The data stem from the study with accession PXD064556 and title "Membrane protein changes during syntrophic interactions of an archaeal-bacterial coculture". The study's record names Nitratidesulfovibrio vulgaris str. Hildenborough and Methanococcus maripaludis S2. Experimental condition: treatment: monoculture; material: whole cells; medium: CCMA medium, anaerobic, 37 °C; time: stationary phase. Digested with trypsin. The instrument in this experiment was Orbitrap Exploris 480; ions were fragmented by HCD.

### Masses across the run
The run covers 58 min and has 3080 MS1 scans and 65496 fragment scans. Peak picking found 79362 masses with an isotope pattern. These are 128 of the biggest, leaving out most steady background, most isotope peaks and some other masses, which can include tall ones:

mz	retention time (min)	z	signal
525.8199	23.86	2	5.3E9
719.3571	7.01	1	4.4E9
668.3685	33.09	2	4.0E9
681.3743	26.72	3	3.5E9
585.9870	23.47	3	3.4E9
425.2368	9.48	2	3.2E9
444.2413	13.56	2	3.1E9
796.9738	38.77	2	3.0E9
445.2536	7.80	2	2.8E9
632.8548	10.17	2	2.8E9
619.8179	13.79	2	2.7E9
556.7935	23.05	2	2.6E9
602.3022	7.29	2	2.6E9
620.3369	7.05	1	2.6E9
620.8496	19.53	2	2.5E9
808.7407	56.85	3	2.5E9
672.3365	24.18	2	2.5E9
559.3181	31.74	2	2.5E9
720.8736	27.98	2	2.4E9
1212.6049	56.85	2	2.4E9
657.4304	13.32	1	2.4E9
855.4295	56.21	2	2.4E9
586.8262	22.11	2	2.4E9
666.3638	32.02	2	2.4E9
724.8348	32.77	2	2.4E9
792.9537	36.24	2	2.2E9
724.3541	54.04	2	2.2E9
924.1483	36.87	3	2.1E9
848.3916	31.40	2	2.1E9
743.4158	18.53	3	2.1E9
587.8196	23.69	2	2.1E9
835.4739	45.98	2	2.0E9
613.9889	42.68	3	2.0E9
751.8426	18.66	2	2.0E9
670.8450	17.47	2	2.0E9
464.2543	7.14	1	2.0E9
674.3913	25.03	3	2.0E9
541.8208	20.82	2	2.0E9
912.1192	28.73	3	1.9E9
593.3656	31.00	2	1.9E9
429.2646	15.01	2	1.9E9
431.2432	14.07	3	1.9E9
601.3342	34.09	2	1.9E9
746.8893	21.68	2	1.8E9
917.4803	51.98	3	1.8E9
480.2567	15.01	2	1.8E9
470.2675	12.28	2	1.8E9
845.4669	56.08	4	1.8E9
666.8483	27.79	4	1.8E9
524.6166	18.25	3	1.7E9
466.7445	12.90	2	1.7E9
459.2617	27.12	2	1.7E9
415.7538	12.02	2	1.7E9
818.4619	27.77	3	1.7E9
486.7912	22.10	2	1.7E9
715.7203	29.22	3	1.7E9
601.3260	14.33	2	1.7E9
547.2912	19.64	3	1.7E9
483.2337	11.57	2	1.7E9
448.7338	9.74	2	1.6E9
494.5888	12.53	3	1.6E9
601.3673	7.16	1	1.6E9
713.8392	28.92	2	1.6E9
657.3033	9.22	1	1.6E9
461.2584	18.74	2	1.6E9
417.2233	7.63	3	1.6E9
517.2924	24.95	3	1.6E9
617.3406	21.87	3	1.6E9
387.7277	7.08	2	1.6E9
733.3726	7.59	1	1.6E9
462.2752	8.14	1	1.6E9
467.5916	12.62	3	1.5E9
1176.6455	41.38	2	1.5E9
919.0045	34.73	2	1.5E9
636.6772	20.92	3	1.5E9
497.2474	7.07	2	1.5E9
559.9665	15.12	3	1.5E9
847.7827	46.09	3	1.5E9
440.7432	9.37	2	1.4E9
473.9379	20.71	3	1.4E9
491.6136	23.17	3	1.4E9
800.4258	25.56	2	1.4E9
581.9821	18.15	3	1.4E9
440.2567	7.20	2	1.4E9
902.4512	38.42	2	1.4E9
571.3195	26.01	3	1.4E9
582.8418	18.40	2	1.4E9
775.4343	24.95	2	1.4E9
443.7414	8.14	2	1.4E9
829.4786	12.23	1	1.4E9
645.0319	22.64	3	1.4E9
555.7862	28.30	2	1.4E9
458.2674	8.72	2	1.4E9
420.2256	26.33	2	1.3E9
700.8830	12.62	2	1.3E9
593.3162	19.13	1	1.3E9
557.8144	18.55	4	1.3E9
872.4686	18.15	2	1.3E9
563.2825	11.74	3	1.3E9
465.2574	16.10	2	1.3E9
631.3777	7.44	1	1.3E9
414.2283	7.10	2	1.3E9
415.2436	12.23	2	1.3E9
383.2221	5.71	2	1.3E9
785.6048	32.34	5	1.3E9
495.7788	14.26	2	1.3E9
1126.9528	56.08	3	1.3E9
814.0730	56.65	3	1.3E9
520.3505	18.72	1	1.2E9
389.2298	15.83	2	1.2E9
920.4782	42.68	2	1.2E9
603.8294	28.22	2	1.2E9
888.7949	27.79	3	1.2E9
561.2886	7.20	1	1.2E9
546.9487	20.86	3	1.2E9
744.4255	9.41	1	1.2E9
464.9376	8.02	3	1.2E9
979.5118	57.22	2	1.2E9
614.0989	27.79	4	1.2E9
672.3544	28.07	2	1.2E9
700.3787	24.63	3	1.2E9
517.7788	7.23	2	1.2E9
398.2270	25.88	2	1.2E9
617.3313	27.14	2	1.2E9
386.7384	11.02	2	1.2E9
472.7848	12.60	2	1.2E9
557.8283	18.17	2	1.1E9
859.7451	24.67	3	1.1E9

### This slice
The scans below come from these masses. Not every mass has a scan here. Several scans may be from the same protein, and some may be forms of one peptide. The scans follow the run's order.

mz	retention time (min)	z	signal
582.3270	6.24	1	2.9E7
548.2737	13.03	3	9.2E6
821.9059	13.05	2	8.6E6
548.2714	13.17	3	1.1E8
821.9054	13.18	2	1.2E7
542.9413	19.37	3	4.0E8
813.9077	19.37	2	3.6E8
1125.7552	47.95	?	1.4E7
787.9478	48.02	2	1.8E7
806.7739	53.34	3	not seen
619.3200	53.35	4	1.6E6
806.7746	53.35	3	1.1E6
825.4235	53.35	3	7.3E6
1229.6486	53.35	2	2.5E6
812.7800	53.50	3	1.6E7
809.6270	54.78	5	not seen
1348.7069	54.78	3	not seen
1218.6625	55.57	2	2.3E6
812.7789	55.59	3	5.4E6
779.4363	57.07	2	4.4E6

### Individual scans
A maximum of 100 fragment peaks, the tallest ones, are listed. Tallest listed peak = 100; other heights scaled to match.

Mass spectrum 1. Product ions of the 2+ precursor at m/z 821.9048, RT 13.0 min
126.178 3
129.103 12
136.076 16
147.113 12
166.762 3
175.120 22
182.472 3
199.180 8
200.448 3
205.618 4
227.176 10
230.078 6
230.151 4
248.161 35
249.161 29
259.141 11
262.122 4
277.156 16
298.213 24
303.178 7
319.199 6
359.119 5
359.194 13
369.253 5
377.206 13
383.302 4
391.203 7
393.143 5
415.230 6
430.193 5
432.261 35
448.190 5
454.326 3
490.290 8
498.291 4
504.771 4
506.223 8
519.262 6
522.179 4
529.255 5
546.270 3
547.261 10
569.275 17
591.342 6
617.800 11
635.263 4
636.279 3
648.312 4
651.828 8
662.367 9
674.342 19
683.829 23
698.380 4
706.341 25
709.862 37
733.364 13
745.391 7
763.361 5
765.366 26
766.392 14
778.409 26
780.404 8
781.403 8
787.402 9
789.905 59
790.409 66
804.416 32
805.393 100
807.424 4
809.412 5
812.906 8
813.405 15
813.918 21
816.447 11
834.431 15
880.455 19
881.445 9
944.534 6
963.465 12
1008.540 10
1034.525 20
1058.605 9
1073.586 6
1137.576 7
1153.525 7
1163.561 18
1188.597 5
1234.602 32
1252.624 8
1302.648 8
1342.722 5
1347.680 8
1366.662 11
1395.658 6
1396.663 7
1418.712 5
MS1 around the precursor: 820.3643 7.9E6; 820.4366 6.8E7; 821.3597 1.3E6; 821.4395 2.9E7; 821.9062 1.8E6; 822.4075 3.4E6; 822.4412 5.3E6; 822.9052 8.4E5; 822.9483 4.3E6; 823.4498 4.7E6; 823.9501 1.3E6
Top candidate: IYNDEKAM[Oxidation]ATIETK
Conf.: 99%
From: Small ribosomal subunit protein eS24 (rps24e, P61193)
Ion assignments: {"y1-H2O": 129.103, "Imm-Y": 136.076, "y1": 147.113, "y2-H2O": 230.151, "y2": 248.161, "a2": 249.161, "b2-H2O": 259.141, "b2": 277.156, "int(NDE)": 359.119, "y3-H2O": 359.194, "y3": 377.206, "b3": 391.203, "int(YND)": 393.143, "y4": 490.290, "y9²⁺": 504.771, "b4": 506.223, "y5": 591.342, "y11-H2O²⁺": 617.800, "b5": 635.263, "y6": 662.367, "y12²⁺": 683.829, "y13-CH4SO²⁺": 733.364, "b6": 763.361, "y13²⁺": 765.366, "precursor-CH4SO²⁺": 789.905, "precursor-CH4SO²⁺ M+1": 790.409, "y7": 809.412, "precursor-H2O²⁺": 812.906, "precursor-NH3²⁺": 813.405, "y8-CH4SO": 816.447, "y8": 880.455, "y9": 1008.540, "y10-CH4SO": 1073.586, "y10": 1137.576, "b10": 1153.525, "y11-H2O": 1234.602, "y11": 1252.624, "y12": 1366.662, "b12": 1395.658, "b12 M+1": 1396.663}

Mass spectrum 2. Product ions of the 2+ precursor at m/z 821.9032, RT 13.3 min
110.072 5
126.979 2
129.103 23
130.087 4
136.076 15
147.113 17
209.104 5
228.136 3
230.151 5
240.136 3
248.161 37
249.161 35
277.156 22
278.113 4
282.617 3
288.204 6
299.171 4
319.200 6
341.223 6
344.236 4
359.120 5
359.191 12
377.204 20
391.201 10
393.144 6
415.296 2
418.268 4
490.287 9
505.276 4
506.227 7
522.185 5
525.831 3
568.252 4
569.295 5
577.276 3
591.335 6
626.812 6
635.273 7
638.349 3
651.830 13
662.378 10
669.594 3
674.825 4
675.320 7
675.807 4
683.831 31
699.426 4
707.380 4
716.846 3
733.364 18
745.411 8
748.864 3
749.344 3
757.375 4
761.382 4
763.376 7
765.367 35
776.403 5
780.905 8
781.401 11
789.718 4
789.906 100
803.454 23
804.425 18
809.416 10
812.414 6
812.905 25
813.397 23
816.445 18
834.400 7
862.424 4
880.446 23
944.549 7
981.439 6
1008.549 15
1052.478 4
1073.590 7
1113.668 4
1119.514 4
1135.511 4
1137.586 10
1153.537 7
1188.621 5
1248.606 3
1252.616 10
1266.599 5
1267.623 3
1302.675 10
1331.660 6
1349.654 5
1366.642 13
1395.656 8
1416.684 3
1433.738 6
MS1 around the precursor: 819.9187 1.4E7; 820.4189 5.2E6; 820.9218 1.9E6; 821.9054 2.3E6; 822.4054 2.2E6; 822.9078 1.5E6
The same precursor as scan 1 and at about the same time. The peaks in common include that scan's y7, y8, y9, y10, y11, y12, y12²⁺ and y13²⁺.
Top candidate: IYNDEKAM[Oxidation]ATIETK
Conf.: 99%
From: Small ribosomal subunit protein eS24 (rps24e, P61193)
Ion assignments: {"y1-H2O": 129.103, "y1-NH3": 130.087, "Imm-Y": 136.076, "y1": 147.113, "y2-H2O": 230.151, "y2": 248.161, "a2": 249.161, "b2": 277.156, "int(YN)": 278.113, "int(NDE)": 359.120, "y3-H2O": 359.191, "y3": 377.204, "b3": 391.201, "int(YND)": 393.144, "y4": 490.287, "b4": 506.227, "int(YNDE)": 522.185, "b10-H2O²⁺": 568.252, "y10²⁺": 569.295, "y5": 591.335, "y11²⁺": 626.812, "b5": 635.273, "y12-CH4SO²⁺": 651.830, "y6": 662.378, "y12-H2O²⁺": 674.825, "y12-NH3²⁺": 675.320, "y12²⁺": 683.831, "y13-CH4SO²⁺": 733.364, "y7-CH4SO": 745.411, "b13²⁺": 748.864, "b6": 763.376, "y13²⁺": 765.367, "precursor-CH4SO²⁺": 789.906, "y7": 809.416, "precursor-H2O²⁺": 812.905, "precursor-NH3²⁺": 813.397, "y8-CH4SO": 816.445, "b7": 834.400, "y8-H2O": 862.424, "y8": 880.446, "y9-CH4SO": 944.549, "b8": 981.439, "y9": 1008.549, "b9": 1052.478, "y10-CH4SO": 1073.590, "b10-H2O": 1135.511, "y10": 1137.586, "b10": 1153.537, "y11-CH4SO": 1188.621, "b11-H2O": 1248.606, "y11": 1252.616, "b11": 1266.599, "b12-CH4SO": 1331.660, "y12": 1366.642, "b12": 1395.656}

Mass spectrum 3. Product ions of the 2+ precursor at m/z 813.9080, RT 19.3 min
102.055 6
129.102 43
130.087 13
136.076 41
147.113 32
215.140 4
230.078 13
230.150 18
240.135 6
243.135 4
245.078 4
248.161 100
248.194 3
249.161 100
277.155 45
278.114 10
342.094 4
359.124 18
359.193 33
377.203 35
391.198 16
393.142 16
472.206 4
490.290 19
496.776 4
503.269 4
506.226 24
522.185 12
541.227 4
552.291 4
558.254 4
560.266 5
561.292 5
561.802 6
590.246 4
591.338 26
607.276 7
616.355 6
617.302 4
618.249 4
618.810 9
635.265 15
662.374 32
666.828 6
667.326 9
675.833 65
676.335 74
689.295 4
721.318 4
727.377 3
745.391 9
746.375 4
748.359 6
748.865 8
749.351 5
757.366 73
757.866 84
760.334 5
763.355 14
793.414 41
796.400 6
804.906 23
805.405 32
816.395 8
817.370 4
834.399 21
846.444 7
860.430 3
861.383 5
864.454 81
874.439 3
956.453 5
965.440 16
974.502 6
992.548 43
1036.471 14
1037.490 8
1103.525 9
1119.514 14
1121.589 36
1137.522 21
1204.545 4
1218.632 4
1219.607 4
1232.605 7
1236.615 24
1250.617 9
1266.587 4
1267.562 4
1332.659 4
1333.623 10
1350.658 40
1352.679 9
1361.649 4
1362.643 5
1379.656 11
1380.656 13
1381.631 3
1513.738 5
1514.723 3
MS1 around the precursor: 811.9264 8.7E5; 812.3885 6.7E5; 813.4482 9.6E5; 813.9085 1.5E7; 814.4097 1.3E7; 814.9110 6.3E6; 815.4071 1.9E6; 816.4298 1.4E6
Compared with scan 2, the neutral mass is about 15.99 Da lighter. Recurring here: that scan's b5, b7, y1, y2, y3, y4, y5 and y6. Moved by the same mass: that scan's b8 to 965.440, b9 to 1036.471, b10 to 1137.522, b11 to 1250.617, b12 to 1379.656.
Top candidate: IYNDEKAMATIETK
Conf.: 99%
From: Small ribosomal subunit protein eS24 (rps24e, P61193)
Ion assignments: {"Imm-E": 102.055, "y1-H2O": 129.102, "y1-NH3": 130.087, "Imm-Y": 136.076, "y1": 147.113, "int(TI)": 215.140, "int(ND)": 230.078, "y2-H2O": 230.150, "int(IE)": 243.135, "int(DE)": 245.078, "y2": 248.161, "a2": 249.161, "b2": 277.155, "int(YN)": 278.114, "y3-H2O": 359.193, "y3": 377.203, "b3": 391.198, "int(YND)": 393.142, "y4": 490.290, "y9²⁺": 496.776, "b4": 506.226, "int(YNDE)": 522.185, "y10-H2O²⁺": 552.291, "b10-H2O²⁺": 560.266, "y10²⁺": 561.292, "y5": 591.338, "a5": 607.276, "b11-NH3²⁺": 617.302, "b5-NH3": 618.249, "y11²⁺": 618.810, "b5": 635.265, "y6": 662.374, "y12-H2O²⁺": 666.828, "y12-NH3²⁺": 667.326, "y12²⁺": 675.833, "y12²⁺ M+1": 676.335, "y13-H2O²⁺": 748.359, "y13-H2O²⁺ M+1": 748.865, "y13²⁺": 757.366, "y13²⁺ M+1": 757.866, "b6": 763.355, "y7": 793.414, "precursor-H2O²⁺": 804.906, "precursor-H2O²⁺ M+1": 805.405, "b7-H2O": 816.395, "b7-NH3": 817.370, "b7": 834.399, "y8-H2O": 846.444, "y8": 864.454, "b8": 965.440, "y9": 992.548, "b9": 1036.471, "b10-H2O": 1119.514, "y10": 1121.589, "b10": 1137.522, "b11-H2O": 1232.605, "y11": 1236.615, "b11": 1250.617, "y12-H2O": 1332.659, "y12-NH3": 1333.623, "y12": 1350.658, "b12-H2O": 1361.649, "b12-NH3": 1362.643, "b12": 1379.656, "b12 M+1": 1380.656, "y13": 1513.738}

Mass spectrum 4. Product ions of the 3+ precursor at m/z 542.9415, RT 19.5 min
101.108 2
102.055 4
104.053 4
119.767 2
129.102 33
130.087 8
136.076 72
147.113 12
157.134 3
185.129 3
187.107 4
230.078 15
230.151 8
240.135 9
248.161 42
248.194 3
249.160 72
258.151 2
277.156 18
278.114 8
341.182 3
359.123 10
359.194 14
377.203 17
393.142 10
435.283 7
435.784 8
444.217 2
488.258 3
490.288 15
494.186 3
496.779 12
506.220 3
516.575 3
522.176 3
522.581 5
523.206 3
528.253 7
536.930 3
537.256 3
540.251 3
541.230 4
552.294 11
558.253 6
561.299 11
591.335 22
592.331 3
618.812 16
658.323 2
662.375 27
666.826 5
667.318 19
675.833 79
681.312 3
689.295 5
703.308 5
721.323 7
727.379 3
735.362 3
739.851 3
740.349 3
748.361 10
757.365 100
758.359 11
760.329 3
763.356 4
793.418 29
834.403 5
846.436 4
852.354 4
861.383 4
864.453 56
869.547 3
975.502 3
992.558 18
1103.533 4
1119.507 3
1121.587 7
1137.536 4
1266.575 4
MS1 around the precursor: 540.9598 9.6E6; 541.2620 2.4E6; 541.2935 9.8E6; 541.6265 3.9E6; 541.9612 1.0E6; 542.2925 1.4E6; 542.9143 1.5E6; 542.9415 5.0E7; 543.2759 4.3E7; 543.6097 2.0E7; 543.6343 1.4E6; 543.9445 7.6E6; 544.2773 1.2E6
The same neutral mass as scan 3, in a different charge state and at about the same time. The peaks in common include that scan's y7, y8, y9²⁺, y10, y10²⁺, y11²⁺, y12²⁺ and y13²⁺.
Top candidate: IYNDEKAMATIETK
Conf.: 99%
From: Small ribosomal subunit protein eS24 (rps24e, P61193)
Ion assignments: {"Imm-K": 101.108, "Imm-E": 102.055, "Imm-M": 104.053, "y1-H2O": 129.102, "y1-NH3": 130.087, "Imm-Y": 136.076, "y1": 147.113, "int(ND)": 230.078, "y2-H2O": 230.151, "y2": 248.161, "a2": 249.160, "b2": 277.156, "int(YN)": 278.114, "int(NDE)": 359.123, "y3-H2O": 359.194, "y3": 377.203, "int(YND)": 393.142, "y4": 490.288, "y9²⁺": 496.779, "b4": 506.220, "y10-H2O²⁺": 552.294, "y10²⁺": 561.299, "y5": 591.335, "y11²⁺": 618.812, "y6": 662.375, "y12-H2O²⁺": 666.826, "y12-NH3²⁺": 667.318, "y12²⁺": 675.833, "y13-H2O²⁺": 748.361, "y13²⁺": 757.365, "y7": 793.418, "b7": 834.403, "y8-H2O": 846.436, "y8": 864.453, "b10-H2O": 1119.507, "y10": 1121.587, "b10": 1137.536}

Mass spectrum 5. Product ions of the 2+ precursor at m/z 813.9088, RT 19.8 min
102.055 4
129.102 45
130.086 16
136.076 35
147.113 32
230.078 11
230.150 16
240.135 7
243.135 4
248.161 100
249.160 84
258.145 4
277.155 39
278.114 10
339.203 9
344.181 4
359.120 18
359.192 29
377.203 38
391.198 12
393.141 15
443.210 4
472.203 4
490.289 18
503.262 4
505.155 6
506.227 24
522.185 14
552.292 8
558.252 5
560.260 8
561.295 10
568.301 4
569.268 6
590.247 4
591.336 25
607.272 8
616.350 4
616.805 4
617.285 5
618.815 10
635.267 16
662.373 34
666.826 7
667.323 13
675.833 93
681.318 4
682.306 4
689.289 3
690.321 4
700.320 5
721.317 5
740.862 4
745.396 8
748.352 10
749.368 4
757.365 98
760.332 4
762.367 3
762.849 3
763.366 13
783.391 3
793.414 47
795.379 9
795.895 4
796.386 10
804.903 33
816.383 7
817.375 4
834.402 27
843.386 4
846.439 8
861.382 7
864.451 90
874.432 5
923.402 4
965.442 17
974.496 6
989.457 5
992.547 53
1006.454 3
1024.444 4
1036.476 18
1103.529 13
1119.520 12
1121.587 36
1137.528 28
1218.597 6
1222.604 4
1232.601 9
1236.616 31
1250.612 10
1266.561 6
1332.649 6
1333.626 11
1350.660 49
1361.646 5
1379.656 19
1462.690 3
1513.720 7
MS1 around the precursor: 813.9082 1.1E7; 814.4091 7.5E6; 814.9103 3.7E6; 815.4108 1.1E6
Same neutral mass as scan 4, in a different charge state and at about the same time. Shared peaks include that scan's y6, y7, y8, y10, y10²⁺, y11²⁺, y12²⁺ and y13²⁺.
Top candidate: IYNDEKAMATIETK
Conf.: 99%
From: Small ribosomal subunit protein eS24 (rps24e, P61193)
Ion assignments: {"Imm-E": 102.055, "y1-H2O": 129.102, "y1-NH3": 130.086, "Imm-Y": 136.076, "y1": 147.113, "int(ND)": 230.078, "y2-H2O": 230.150, "int(EK-H2O)": 240.135, "int(IE)": 243.135, "y2": 248.161, "a2": 249.160, "int(EK)": 258.145, "b2": 277.155, "int(YN)": 278.114, "int(TIE)": 344.181, "int(NDE)": 359.120, "y3-H2O": 359.192, "y3": 377.203, "b3": 391.198, "int(YND)": 393.141, "y4": 490.289, "b4": 506.227, "int(YNDE)": 522.185, "y10-H2O²⁺": 552.292, "b10-H2O²⁺": 560.260, "y10²⁺": 561.295, "b10²⁺": 569.268, "y5": 591.336, "a5": 607.272, "b11-H2O²⁺": 616.805, "y11²⁺": 618.815, "b5": 635.267, "y6": 662.373, "y12-H2O²⁺": 666.826, "y12-NH3²⁺": 667.323, "y12²⁺": 675.833, "b13²⁺": 740.862, "y13²⁺": 757.365, "b6": 763.366, "y7": 793.414, "precursor-H2O²⁺": 804.903, "b7-H2O": 816.383, "b7-NH3": 817.375, "b7": 834.402, "y8-H2O": 846.439, "y8": 864.451, "b8": 965.442, "y9": 992.547, "b9": 1036.476, "b10-H2O": 1119.520, "y10": 1121.587, "b10": 1137.528, "y11-H2O": 1218.597, "b11-H2O": 1232.601, "y11": 1236.616, "b11": 1250.612, "y12-H2O": 1332.649, "y12-NH3": 1333.626, "y12": 1350.660, "b12-H2O": 1361.646, "b12": 1379.656, "b13-H2O": 1462.690, "y13": 1513.720}

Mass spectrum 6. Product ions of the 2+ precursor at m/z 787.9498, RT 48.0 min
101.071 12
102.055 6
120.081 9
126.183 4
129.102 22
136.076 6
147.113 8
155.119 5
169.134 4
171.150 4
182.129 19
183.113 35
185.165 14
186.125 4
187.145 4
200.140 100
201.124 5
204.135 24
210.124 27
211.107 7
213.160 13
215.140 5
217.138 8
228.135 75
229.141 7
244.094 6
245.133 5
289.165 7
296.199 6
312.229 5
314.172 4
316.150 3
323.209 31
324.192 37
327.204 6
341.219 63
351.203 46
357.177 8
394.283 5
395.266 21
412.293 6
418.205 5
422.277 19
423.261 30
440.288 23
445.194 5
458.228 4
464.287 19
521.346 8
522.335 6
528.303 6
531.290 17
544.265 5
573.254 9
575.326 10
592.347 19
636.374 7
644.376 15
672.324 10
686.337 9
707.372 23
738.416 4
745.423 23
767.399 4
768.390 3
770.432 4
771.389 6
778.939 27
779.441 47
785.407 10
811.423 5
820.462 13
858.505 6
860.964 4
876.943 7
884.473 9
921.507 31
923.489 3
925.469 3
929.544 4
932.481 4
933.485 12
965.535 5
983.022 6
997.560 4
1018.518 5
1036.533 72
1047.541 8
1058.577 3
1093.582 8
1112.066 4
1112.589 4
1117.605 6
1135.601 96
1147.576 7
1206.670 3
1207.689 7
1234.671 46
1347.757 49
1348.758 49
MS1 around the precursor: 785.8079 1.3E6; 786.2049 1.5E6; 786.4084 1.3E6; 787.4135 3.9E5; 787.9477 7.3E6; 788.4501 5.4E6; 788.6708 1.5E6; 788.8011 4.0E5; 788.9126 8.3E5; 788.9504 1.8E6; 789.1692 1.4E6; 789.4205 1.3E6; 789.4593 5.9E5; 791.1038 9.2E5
Top candidate: QVLVVDTLDQIFGK
Conf.: 99%
From: Small ribosomal subunit protein eS24 (rps24e, P61193)
Ion assignments: {"a1": 101.071, "Imm-F": 120.081, "y1-H2O": 129.102, "y1": 147.113, "int(VL-CO)": 185.165, "y2-H2O": 186.125, "int(TL-CO)": 187.145, "a2": 200.140, "y2": 204.135, "b2-H2O": 210.124, "b2-NH3": 211.107, "int(VL)": 213.160, "int(TL)": 215.140, "b2": 228.135, "int(DQ)": 244.094, "int(VLV)": 312.229, "int(VVD)": 314.172, "int(VDT)": 316.150, "b3-H2O": 323.209, "b3-NH3": 324.192, "b3": 341.219, "y3": 351.203, "int(LDQ)": 357.177, "a4": 412.293, "b4-H2O": 422.277, "b4-NH3": 423.261, "b4": 440.288, "int(DTLD)": 445.194, "int(TLDQ)": 458.228, "y4": 464.287, "b5-H2O": 521.346, "b5-NH3": 522.335, "y5": 592.347, "b6-H2O": 636.374, "y6": 707.372, "precursor-H2O²⁺": 778.939, "precursor-H2O²⁺ M+1": 779.441, "y7": 820.462, "y8": 921.507, "b9-H2O": 965.535, "y9-H2O": 1018.518, "y9": 1036.533, "b10-H2O": 1093.582, "y10": 1135.601, "b11-H2O": 1206.670, "y11": 1234.671, "y12": 1347.757, "y12 M+1": 1348.758}

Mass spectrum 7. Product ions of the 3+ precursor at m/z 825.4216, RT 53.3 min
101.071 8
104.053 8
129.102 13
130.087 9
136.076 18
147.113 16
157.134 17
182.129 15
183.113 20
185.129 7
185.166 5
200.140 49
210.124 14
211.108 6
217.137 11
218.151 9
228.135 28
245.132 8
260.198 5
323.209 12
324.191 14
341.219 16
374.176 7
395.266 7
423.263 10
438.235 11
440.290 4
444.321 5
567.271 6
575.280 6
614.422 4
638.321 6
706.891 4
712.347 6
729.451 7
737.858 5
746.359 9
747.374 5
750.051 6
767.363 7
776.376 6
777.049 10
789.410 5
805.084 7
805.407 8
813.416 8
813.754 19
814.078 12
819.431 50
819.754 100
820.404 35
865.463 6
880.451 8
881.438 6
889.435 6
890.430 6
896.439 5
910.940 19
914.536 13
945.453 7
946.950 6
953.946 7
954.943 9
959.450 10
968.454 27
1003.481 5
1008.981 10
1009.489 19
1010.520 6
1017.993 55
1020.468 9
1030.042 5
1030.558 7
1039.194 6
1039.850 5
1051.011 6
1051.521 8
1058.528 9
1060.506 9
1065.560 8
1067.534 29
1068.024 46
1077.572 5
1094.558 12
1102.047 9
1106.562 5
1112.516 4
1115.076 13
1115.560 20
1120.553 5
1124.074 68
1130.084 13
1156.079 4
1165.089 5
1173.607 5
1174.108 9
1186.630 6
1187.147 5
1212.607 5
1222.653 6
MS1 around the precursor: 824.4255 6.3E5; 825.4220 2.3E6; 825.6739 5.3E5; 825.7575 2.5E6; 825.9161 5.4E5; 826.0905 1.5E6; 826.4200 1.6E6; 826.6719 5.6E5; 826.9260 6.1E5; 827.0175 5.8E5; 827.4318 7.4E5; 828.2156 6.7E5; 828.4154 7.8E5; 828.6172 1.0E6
Against scan 6, the neutral mass is about 899.36 Da heavier. Recurring here: scan 6's b2, b3, b4 and y1.
Top candidate: QVLVVDTLDQIFGKLEAEGYAK with a calcium ion in place of two protons (+37.947 Da) (unlocalised)
Conf.: 90%
From: Small ribosomal subunit protein eS24 (rps24e, P61193)
Ion assignments: {"a1": 101.071, "y1-H2O": 129.102, "y1-NH3": 130.087, "Imm-Y": 136.076, "y1": 147.113, "a2": 200.140, "b2-H2O": 210.124, "b2-NH3": 211.108, "y2": 218.151, "b2": 228.135, "b3-H2O": 323.209, "b3-NH3": 324.191, "b3": 341.219, "b4-NH3": 423.263, "y4": 438.235, "b4": 440.290, "y5": 567.271, "y6": 638.321, "y7": 767.363, "b14-NH3²⁺": 789.410, "precursor-H2O³⁺": 819.431, "precursor-NH3³⁺": 819.754, "y8": 880.451, "y16²⁺": 910.940, "y17-H2O²⁺": 959.450, "y17²⁺": 968.454, "b9-H2O": 1003.481, "y18-H2O²⁺": 1008.981, "y18-NH3²⁺": 1009.489, "b18-NH3²⁺": 1010.520, "y18²⁺": 1017.993, "y19-H2O²⁺": 1058.528, "y10": 1065.560, "y19²⁺": 1067.534, "y20-H2O²⁺": 1115.076, "y20-NH3²⁺": 1115.560, "b20-NH3²⁺": 1120.553, "y20²⁺": 1124.074, "b21-NH3²⁺": 1156.079, "y21-NH3²⁺": 1165.089, "y21²⁺": 1173.607, "y21²⁺ M+1": 1174.108, "y11": 1212.607}

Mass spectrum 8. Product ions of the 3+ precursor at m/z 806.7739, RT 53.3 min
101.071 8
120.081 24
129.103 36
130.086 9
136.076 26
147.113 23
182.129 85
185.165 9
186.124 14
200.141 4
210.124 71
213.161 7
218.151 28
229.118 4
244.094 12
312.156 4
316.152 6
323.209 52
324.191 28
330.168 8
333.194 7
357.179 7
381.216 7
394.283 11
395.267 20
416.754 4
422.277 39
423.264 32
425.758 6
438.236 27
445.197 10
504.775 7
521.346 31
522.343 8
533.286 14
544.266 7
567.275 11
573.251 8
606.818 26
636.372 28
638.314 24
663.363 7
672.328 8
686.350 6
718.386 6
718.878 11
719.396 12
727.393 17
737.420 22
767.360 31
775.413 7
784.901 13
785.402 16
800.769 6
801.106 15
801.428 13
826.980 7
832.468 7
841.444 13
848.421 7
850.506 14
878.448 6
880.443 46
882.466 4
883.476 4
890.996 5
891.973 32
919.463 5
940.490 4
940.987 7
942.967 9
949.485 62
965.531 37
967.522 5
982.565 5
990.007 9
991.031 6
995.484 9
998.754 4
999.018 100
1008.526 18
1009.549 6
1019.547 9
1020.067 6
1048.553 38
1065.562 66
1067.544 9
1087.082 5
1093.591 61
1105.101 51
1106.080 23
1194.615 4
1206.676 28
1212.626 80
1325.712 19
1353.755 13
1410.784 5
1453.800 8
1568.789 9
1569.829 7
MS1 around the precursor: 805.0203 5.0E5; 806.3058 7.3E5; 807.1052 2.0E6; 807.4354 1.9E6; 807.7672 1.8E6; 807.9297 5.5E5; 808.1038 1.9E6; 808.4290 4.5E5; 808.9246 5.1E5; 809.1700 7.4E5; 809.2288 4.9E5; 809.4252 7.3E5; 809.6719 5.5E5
Top candidate: none found

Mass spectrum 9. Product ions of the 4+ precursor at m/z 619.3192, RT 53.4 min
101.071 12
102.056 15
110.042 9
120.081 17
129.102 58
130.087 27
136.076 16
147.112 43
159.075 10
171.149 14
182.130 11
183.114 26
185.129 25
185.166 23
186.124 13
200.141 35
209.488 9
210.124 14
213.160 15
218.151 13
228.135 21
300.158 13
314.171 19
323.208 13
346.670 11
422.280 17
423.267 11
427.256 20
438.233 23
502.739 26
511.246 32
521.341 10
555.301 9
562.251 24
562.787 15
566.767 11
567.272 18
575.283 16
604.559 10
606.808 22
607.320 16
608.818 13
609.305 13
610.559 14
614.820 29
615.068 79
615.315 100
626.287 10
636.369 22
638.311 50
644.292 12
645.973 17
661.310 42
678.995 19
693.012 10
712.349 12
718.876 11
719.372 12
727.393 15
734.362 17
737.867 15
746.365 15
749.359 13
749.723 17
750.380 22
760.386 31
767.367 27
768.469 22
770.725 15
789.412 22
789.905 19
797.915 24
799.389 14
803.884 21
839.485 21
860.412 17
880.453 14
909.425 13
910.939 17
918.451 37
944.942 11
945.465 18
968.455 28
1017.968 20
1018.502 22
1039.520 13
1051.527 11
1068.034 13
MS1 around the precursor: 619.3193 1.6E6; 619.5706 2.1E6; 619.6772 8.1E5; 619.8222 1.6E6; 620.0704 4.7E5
The same neutral mass as scan 7, at another charge and at about the same time. Shared peaks include scan 7's y2, y4, y5, y6, y7, y8, y16²⁺ and y17²⁺.
Top candidate: QVLVVDTLDQIFGKLEAEGYAK, carrying a calcium ion in place of two protons (+37.947 Da) at an undetermined site
Conf.: 90%
From: Small ribosomal subunit protein eS24 (rps24e, P61193)
Ion assignments: {"a1": 101.071, "Imm-E": 102.056, "Imm-F": 120.081, "y1-H2O": 129.102, "y1-NH3": 130.087, "Imm-Y": 136.076, "y1": 147.112, "int(VL-CO)": 185.166, "int(GK)": 186.124, "a2": 200.141, "b2-H2O": 210.124, "int(VL)": 213.160, "y2": 218.151, "b2": 228.135, "int(VVD)": 314.171, "b3-H2O": 323.208, "b4-H2O": 422.280, "b4-NH3": 423.267, "int(LVVD)": 427.256, "y4": 438.233, "b5-H2O": 521.341, "y5": 567.272, "y11²⁺": 606.808, "precursor-H2O⁴⁺": 614.820, "precursor-NH3⁴⁺": 615.068, "precursor-NH3⁴⁺ M+1": 615.315, "b6-H2O": 636.369, "y6": 638.311, "y17³⁺": 645.973, "y18³⁺": 678.995, "y13-NH3²⁺": 718.876, "y13-NH3²⁺ M+1": 719.372, "y13²⁺": 727.393, "y7-H2O": 749.359, "y20³⁺": 749.723, "y7": 767.367, "b14-NH3²⁺": 789.412, "b14²⁺": 797.915, "y14²⁺": 803.884, "y15²⁺": 860.412, "y8": 880.453, "y16²⁺": 910.939, "y17²⁺": 968.455, "y18²⁺": 1017.968}

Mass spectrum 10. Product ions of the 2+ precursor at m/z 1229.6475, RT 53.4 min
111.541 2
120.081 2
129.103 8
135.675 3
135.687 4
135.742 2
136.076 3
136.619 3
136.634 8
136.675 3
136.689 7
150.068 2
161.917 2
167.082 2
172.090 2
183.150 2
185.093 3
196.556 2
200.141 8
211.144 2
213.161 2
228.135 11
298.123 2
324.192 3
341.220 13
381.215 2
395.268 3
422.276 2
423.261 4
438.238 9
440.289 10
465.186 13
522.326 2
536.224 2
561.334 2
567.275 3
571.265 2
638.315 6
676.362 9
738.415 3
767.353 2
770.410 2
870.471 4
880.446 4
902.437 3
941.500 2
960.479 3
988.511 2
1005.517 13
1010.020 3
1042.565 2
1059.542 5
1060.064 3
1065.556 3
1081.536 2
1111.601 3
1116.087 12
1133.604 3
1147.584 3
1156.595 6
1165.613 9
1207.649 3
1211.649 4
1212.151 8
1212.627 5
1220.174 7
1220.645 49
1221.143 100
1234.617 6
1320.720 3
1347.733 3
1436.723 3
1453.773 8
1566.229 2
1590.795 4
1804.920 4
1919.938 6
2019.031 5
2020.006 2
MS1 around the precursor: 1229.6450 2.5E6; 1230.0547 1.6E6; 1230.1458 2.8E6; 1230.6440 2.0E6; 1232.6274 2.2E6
Relative to scan 7, the neutral mass is about 15.96 Da lighter. Shared peaks include scan 7's b4, y4, y5, y6, y7, y8, y10 and y11. Shifted by that mass, divided by the ion's charge: that scan's y17²⁺ to 960.479, y18²⁺ to 1010.020, y19²⁺ to 1059.542, y20²⁺ to 1116.087, y21²⁺ to 1165.613.
Top candidate: QVLVVDTLDQIFGKLEAEGYAK + a sodium ion in place of a proton (+21.982 Da) (site open)
Conf.: 90%
From: Small ribosomal subunit protein eS24 (rps24e, P61193)
Ion assignments: {"Imm-F": 120.081, "y1-H2O": 129.103, "Imm-Y": 136.076, "a2": 200.141, "int(VL)": 213.161, "b2": 228.135, "b3-NH3": 324.192, "b3": 341.220, "y3": 381.215, "b4-H2O": 422.276, "b4-NH3": 423.261, "y4": 438.238, "b4": 440.289, "b5-NH3": 522.326, "y5": 567.275, "y6": 638.315, "b7-NH3": 738.415, "y7": 767.353, "y8": 880.446, "y17²⁺": 960.479, "b9-NH3": 988.511, "b9": 1005.517, "y18²⁺": 1010.020, "y19²⁺": 1059.542, "y10": 1065.556, "y20²⁺": 1116.087, "b10": 1133.604, "b21-H2O²⁺": 1147.584, "b21²⁺": 1156.595, "y21²⁺": 1165.613, "y11": 1212.627, "precursor-H2O²⁺": 1220.645, "precursor-NH3²⁺": 1221.143, "y13-NH3": 1436.723, "y13": 1453.773, "y14": 1590.795, "y16": 1804.920, "y17": 1919.938, "y18": 2019.031}

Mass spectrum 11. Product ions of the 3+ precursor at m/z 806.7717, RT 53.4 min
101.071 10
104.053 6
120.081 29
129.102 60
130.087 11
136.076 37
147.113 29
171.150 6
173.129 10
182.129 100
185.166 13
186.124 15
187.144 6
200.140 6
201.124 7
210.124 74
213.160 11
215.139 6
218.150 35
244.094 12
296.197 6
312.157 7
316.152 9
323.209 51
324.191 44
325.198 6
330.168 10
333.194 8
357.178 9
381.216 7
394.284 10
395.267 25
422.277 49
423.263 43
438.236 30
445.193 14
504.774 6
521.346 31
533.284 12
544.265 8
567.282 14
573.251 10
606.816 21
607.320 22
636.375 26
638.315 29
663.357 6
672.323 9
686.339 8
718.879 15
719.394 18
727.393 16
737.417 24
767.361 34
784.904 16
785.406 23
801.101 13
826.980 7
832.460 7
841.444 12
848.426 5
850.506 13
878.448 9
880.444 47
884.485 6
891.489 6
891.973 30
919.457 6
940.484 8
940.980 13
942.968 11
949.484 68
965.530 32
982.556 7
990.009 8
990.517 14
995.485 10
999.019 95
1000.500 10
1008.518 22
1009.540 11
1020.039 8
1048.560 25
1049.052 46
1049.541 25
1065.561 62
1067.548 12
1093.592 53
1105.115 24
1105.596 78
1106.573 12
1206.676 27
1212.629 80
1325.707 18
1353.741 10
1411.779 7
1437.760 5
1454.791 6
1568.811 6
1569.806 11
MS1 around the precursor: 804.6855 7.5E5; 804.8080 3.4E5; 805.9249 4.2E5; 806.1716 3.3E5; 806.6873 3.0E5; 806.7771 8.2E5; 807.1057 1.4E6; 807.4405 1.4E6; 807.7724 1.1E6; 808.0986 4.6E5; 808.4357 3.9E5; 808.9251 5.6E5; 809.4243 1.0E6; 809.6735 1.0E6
Top candidate: unassigned

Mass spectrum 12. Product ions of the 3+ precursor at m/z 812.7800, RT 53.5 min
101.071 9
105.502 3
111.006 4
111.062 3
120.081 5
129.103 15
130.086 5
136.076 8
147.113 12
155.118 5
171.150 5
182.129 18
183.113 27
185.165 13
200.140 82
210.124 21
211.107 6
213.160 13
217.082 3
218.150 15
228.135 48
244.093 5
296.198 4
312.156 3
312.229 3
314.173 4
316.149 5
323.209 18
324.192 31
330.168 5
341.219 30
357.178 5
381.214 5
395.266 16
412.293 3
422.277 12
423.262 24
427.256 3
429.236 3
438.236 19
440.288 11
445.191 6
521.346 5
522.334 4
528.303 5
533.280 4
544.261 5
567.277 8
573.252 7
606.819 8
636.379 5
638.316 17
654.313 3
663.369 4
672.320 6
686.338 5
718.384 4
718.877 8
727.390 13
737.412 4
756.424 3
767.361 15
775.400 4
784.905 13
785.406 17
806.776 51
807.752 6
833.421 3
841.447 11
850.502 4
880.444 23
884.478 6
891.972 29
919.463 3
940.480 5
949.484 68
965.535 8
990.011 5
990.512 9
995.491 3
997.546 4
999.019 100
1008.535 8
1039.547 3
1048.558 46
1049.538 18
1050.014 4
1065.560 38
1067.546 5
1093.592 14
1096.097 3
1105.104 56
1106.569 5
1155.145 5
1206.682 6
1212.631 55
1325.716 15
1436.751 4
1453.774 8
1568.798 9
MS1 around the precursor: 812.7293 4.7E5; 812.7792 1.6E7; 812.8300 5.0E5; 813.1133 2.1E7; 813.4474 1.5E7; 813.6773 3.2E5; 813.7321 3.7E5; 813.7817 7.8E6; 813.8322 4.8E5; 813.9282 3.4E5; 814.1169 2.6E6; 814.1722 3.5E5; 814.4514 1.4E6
Compared with scan 10, the neutral mass is about 21.96 Da lighter. Shared peaks include scan 10's y4, y5, y6, y7, y8, y10, y11 and y13. Shifted by that mass, divided by the ion's charge: scan 10's y14 to 1568.798, y17²⁺ to 949.484, y18²⁺ to 999.019, y19²⁺ to 1048.558, y20²⁺ to 1105.104.
Top candidate: QVLVVDTLDQIFGKLEAEGYAK
Conf.: 99%
From: Small ribosomal subunit protein eS24 (rps24e, P61193)
Ion assignments: {"a1": 101.071, "Imm-F": 120.081, "y1-H2O": 129.103, "y1-NH3": 130.086, "Imm-Y": 136.076, "y1": 147.113, "int(VL-CO)": 185.165, "a2": 200.140, "b2-H2O": 210.124, "b2-NH3": 211.107, "int(VL)": 213.160, "int(DT)": 217.082, "y2": 218.150, "b2": 228.135, "int(DQ)": 244.093, "int(DTL-H2O)": 312.156, "int(VLV)": 312.229, "int(VVD)": 314.173, "int(VDT)": 316.149, "b3-H2O": 323.209, "b3-NH3": 324.192, "int(DTL)": 330.168, "b3": 341.219, "int(LDQ)": 357.178, "y3": 381.214, "a4": 412.293, "b4-H2O": 422.277, "b4-NH3": 423.262, "int(LVVD)": 427.256, "int(VDTL)": 429.236, "y4": 438.236, "b4": 440.288, "int(DTLD)": 445.191, "b5-H2O": 521.346, "b5-NH3": 522.334, "y10²⁺": 533.280, "y5": 567.277, "y11²⁺": 606.819, "b6-H2O": 636.379, "y6": 638.316, "y13-H2O²⁺": 718.384, "y13-NH3²⁺": 718.877, "y13²⁺": 727.390, "y7": 767.361, "y14²⁺": 784.905, "y14²⁺ M+1": 785.406, "precursor-H2O³⁺": 806.776, "y15²⁺": 841.447, "b8-H2O": 850.502, "y8": 880.444, "y16²⁺": 891.972, "y17-H2O²⁺": 940.480, "y17²⁺": 949.484, "b9-H2O": 965.535, "y18-H2O²⁺": 990.011, "y18-H2O²⁺ M+1": 990.512, "y18²⁺": 999.019, "y9": 1008.535, "y19-H2O²⁺": 1039.547, "y19²⁺": 1048.558, "y10": 1065.560, "b10-H2O": 1093.592, "y20-H2O²⁺": 1096.097, "y20²⁺": 1105.104, "b11-H2O": 1206.682, "y11": 1212.631, "y12": 1325.716, "y13-NH3": 1436.751, "y13": 1453.774, "y14": 1568.798}

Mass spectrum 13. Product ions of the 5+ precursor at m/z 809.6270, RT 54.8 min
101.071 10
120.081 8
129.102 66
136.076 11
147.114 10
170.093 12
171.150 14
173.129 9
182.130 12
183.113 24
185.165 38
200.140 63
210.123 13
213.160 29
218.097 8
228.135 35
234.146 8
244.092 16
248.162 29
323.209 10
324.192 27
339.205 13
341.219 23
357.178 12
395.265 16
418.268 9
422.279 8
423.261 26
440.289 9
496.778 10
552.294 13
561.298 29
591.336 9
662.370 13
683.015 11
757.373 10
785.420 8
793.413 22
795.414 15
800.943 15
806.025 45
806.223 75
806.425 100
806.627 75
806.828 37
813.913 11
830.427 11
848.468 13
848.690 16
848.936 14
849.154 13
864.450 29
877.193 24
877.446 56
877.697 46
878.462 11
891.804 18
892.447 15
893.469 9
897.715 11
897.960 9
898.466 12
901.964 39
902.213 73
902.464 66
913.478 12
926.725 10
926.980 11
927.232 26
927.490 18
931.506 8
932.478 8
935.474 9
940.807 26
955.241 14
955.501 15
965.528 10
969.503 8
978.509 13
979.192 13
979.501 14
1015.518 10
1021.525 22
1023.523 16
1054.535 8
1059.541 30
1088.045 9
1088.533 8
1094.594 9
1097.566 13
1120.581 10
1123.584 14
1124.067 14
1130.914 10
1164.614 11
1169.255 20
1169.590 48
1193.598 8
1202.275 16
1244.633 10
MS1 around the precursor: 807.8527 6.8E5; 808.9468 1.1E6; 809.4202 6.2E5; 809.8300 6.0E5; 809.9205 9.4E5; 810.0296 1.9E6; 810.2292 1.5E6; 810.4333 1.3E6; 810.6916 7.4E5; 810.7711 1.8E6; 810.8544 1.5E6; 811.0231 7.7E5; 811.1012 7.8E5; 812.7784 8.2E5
Against scan 12, this peptide measures about 1607.78 Da heavier. Shared peaks include scan 12's b2, b3, b4 and y1.
Top candidate: QVLVVDTLDQIFGKLEAEGYAKIYNDEKAMATIETK
Conf.: 99%
From: Small ribosomal subunit protein eS24 (rps24e, P61193)
Ion assignments: {"a1": 101.071, "Imm-F": 120.081, "y1-H2O": 129.102, "Imm-Y": 136.076, "y1": 147.114, "a2": 200.140, "b2-H2O": 210.123, "b2": 228.135, "y2": 248.162, "b3-H2O": 323.209, "b3-NH3": 324.192, "b3": 341.219, "int(LDQ)": 357.178, "b4-H2O": 422.279, "b4-NH3": 423.261, "b4": 440.289, "y9²⁺": 496.778, "y10-H2O²⁺": 552.294, "y10²⁺": 561.298, "y5": 591.336, "y6": 662.370, "y13²⁺": 757.373, "y7": 793.413, "precursor-H2O⁵⁺": 806.025, "precursor-NH3⁵⁺": 806.223, "precursor-NH3⁵⁺ M+1": 806.425, "precursor-NH3⁵⁺ M+2": 806.627, "precursor-NH3⁵⁺ M+3": 806.828, "y14²⁺": 813.913, "y8": 864.450, "y24³⁺": 891.804, "y16²⁺": 913.478, "y25³⁺": 940.807, "b9-H2O": 965.528, "y26³⁺": 978.509, "y18²⁺": 1023.523, "y28³⁺": 1059.541, "y19²⁺": 1088.045, "b10-NH3": 1094.594, "y30³⁺": 1130.914, "y31³⁺": 1169.255, "y31³⁺ M+1": 1169.590, "y32³⁺": 1202.275, "y22²⁺": 1244.633}

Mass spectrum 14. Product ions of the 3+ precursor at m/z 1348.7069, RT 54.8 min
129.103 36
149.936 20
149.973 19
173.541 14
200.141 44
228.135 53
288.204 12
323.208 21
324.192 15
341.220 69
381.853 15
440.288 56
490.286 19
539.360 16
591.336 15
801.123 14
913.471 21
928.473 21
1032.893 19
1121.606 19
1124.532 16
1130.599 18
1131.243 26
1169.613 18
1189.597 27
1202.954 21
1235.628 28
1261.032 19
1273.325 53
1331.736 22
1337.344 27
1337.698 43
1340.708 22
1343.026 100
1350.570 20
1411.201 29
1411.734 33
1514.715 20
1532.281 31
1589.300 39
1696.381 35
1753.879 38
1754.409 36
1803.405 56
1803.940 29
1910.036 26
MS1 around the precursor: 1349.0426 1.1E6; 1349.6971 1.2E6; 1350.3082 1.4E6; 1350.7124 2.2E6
Same neutral mass as scan 13, in a different charge state and at about the same time. The peaks in common include scan 13's b2, b3, b4, y5 and y16²⁺.
Top candidate: QVLVVDTLDQIFGKLEAEGYAKIYNDEKAMATIETK
Conf.: 60%
From: Small ribosomal subunit protein eS24 (rps24e, P61193), if the peptide is right
Ion assignments: {"y1-H2O": 129.103, "a2": 200.141, "b2": 228.135, "b3-H2O": 323.208, "b3-NH3": 324.192, "b3": 341.220, "b4": 440.288, "y4": 490.286, "b5": 539.360, "y5": 591.336, "y16²⁺": 913.471, "y10": 1121.606, "y22-H2O²⁺": 1235.628, "precursor-NH3³⁺": 1343.026, "b13-NH3": 1411.734}

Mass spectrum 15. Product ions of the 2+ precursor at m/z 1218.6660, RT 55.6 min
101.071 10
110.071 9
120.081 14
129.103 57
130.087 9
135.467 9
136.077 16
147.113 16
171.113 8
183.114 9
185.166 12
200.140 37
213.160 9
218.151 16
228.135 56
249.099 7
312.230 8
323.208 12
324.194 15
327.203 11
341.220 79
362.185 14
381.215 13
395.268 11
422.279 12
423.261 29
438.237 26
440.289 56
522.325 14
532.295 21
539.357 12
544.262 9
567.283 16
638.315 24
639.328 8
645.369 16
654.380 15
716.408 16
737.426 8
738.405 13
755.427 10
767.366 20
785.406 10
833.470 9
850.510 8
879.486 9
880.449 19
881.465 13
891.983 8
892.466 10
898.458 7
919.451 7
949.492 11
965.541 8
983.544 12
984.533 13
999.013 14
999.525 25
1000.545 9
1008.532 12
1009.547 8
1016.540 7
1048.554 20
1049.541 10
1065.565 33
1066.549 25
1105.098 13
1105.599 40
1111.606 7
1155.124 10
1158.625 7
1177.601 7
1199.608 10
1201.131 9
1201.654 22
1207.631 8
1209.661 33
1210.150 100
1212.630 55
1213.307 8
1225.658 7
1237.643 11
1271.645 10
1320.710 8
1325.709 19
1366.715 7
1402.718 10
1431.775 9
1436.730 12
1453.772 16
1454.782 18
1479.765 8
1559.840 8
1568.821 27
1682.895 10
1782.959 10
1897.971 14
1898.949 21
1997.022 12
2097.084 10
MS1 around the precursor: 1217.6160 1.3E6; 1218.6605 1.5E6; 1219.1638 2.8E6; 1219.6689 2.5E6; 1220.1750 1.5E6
The same neutral mass as scan 12, at another charge, but 2 min later. Recurring here: that scan's y12, y13, y14, y16²⁺, y17²⁺, y18²⁺, y19²⁺ and y20²⁺.
Top candidate: QVLVVDTLDQIFGKLEAEGYAK
Conf.: 99%
From: Small ribosomal subunit protein eS24 (rps24e, P61193)
Ion assignments: {"a1": 101.071, "Imm-F": 120.081, "y1-H2O": 129.103, "y1-NH3": 130.087, "Imm-Y": 136.077, "y1": 147.113, "int(VL-CO)": 185.166, "a2": 200.140, "int(VL)": 213.160, "y2": 218.151, "b2": 228.135, "int(VLV)": 312.230, "b3-H2O": 323.208, "b3-NH3": 324.194, "b3": 341.220, "y3": 381.215, "b4-H2O": 422.279, "b4-NH3": 423.261, "y4": 438.237, "b4": 440.289, "b5-NH3": 522.325, "b5": 539.357, "y5": 567.283, "y6": 638.315, "b6": 654.380, "b7-H2O": 737.426, "b7-NH3": 738.405, "b7": 755.427, "y7": 767.366, "b8-H2O": 850.510, "y8": 880.449, "y16²⁺": 891.983, "y17²⁺": 949.492, "b9-H2O": 965.541, "b9": 983.544, "y18²⁺": 999.013, "y9": 1008.532, "y19²⁺": 1048.554, "y10": 1065.565, "y20²⁺": 1105.098, "b10": 1111.606, "precursor-H2O²⁺": 1209.661, "precursor-NH3²⁺": 1210.150, "y11": 1212.630, "y12": 1325.709, "y13-NH3": 1436.730, "y13": 1453.772, "y13 M+1": 1454.782, "y14": 1568.821, "y16": 1782.959, "y17": 1897.971, "y18": 1997.022}

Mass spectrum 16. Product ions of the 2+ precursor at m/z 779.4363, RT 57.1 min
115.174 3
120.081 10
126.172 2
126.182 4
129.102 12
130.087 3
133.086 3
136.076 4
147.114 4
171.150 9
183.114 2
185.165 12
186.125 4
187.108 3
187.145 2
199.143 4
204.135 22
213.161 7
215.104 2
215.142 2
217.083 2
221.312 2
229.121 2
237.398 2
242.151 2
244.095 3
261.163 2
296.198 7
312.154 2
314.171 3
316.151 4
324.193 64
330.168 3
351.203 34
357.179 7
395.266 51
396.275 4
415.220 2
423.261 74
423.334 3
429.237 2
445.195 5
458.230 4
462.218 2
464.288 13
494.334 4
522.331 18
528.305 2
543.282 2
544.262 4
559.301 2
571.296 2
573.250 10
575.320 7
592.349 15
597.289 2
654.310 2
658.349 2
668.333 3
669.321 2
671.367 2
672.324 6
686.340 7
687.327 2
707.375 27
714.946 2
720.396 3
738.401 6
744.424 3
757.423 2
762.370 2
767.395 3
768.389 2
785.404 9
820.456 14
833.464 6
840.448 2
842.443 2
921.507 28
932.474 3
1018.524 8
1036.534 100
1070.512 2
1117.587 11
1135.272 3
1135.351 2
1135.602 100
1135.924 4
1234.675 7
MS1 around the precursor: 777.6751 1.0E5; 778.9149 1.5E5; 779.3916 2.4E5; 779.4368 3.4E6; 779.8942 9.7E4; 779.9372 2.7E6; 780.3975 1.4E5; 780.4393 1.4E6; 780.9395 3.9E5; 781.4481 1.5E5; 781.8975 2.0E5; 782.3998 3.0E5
Compared with scan 6, this peptide measures about 17.03 Da lighter. Shared peaks include scan 6's y4, y5, y6, y7, y8, y9, y10 and y11. Moved by the same mass: that scan's b3 to 324.193, b4 to 423.261.
Top candidate: [Gln->pyro-Glu]-QVLVVDTLDQIFGK
Conf.: 99%
From: Small ribosomal subunit protein eS24 (rps24e, P61193)
Ion assignments: {"Imm-F": 120.081, "y1-H2O": 129.102, "y1-NH3": 130.087, "y1": 147.114, "int(VV-CO)": 171.150, "a2": 183.114, "int(VL-CO)": 185.165, "y2-H2O": 186.125, "y2-NH3": 187.108, "int(VV)": 199.143, "y2": 204.135, "int(VL)": 213.161, "int(VD)": 215.104, "int(DT)": 217.083, "int(LD)": 229.121, "int(QI)": 242.151, "int(DQ)": 244.095, "a3": 296.198, "int(DTL-H2O)": 312.154, "int(VVD)": 314.171, "int(VDT)": 316.151, "b3": 324.193, "int(DTL)": 330.168, "y3": 351.203, "int(LDQ)": 357.179, "a4": 395.266, "int(VVDT)": 415.220, "b4": 423.261, "int(VDTL)": 429.237, "int(DTLD)": 445.195, "y4": 464.288, "a5": 494.334, "b5": 522.331, "y10-H2O²⁺": 559.301, "y5-NH3": 575.320, "y5": 592.349, "y6": 707.375, "b7-H2O": 720.396, "b7": 738.401, "y7": 820.456, "y8": 921.507, "y9-H2O": 1018.524, "y9": 1036.534, "y10-H2O": 1117.587, "y10": 1135.602, "y11": 1234.675}

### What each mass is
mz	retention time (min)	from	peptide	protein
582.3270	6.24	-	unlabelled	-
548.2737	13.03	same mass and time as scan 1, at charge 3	IYNDEKAM[Oxidation]ATIETK	rps24e
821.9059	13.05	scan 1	IYNDEKAM[Oxidation]ATIETK	rps24e
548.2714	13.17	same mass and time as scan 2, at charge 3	IYNDEKAM[Oxidation]ATIETK	rps24e
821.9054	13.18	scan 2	IYNDEKAM[Oxidation]ATIETK	rps24e
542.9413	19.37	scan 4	IYNDEKAMATIETK	rps24e
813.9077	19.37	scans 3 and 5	IYNDEKAMATIETK	rps24e
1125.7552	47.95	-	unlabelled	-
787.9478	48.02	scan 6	QVLVVDTLDQIFGK	rps24e
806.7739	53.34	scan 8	unlabelled	-
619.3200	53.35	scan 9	QVLVVDTLDQIFGKLEAEGYAK with a calcium ion in place of two protons (+37.947 Da) (unlocalised)	rps24e
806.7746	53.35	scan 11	unlabelled	-
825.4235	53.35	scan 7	QVLVVDTLDQIFGKLEAEGYAK and a calcium ion in place of two protons (+37.947 Da), position not fixed by the fragments	rps24e
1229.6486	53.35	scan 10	QVLVVDTLDQIFGKLEAEGYAK with a sodium ion in place of a proton (+21.982 Da); the site is not settled	rps24e
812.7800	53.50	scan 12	QVLVVDTLDQIFGKLEAEGYAK	rps24e
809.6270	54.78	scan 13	QVLVVDTLDQIFGKLEAEGYAKIYNDEKAMATIETK	rps24e
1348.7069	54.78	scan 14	QVLVVDTLDQIFGKLEAEGYAKIYNDEKAMATIETK (uncertain)	rps24e, if the peptide is right
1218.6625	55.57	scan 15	QVLVVDTLDQIFGKLEAEGYAK	rps24e
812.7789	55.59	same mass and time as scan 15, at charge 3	QVLVVDTLDQIFGKLEAEGYAK	rps24e
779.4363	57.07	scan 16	[Gln->pyro-Glu]-QVLVVDTLDQIFGK	rps24e

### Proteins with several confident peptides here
- Scans 1, 2, 3, 4, 5, 6, 7, 9, 10, 12, 13, 15 and 16: 4 peptides of Small ribosomal subunit protein eS24 (rps24e, P61193). These scans cover residues 48-83 of its 102 residues. Scan 14 may belong here too.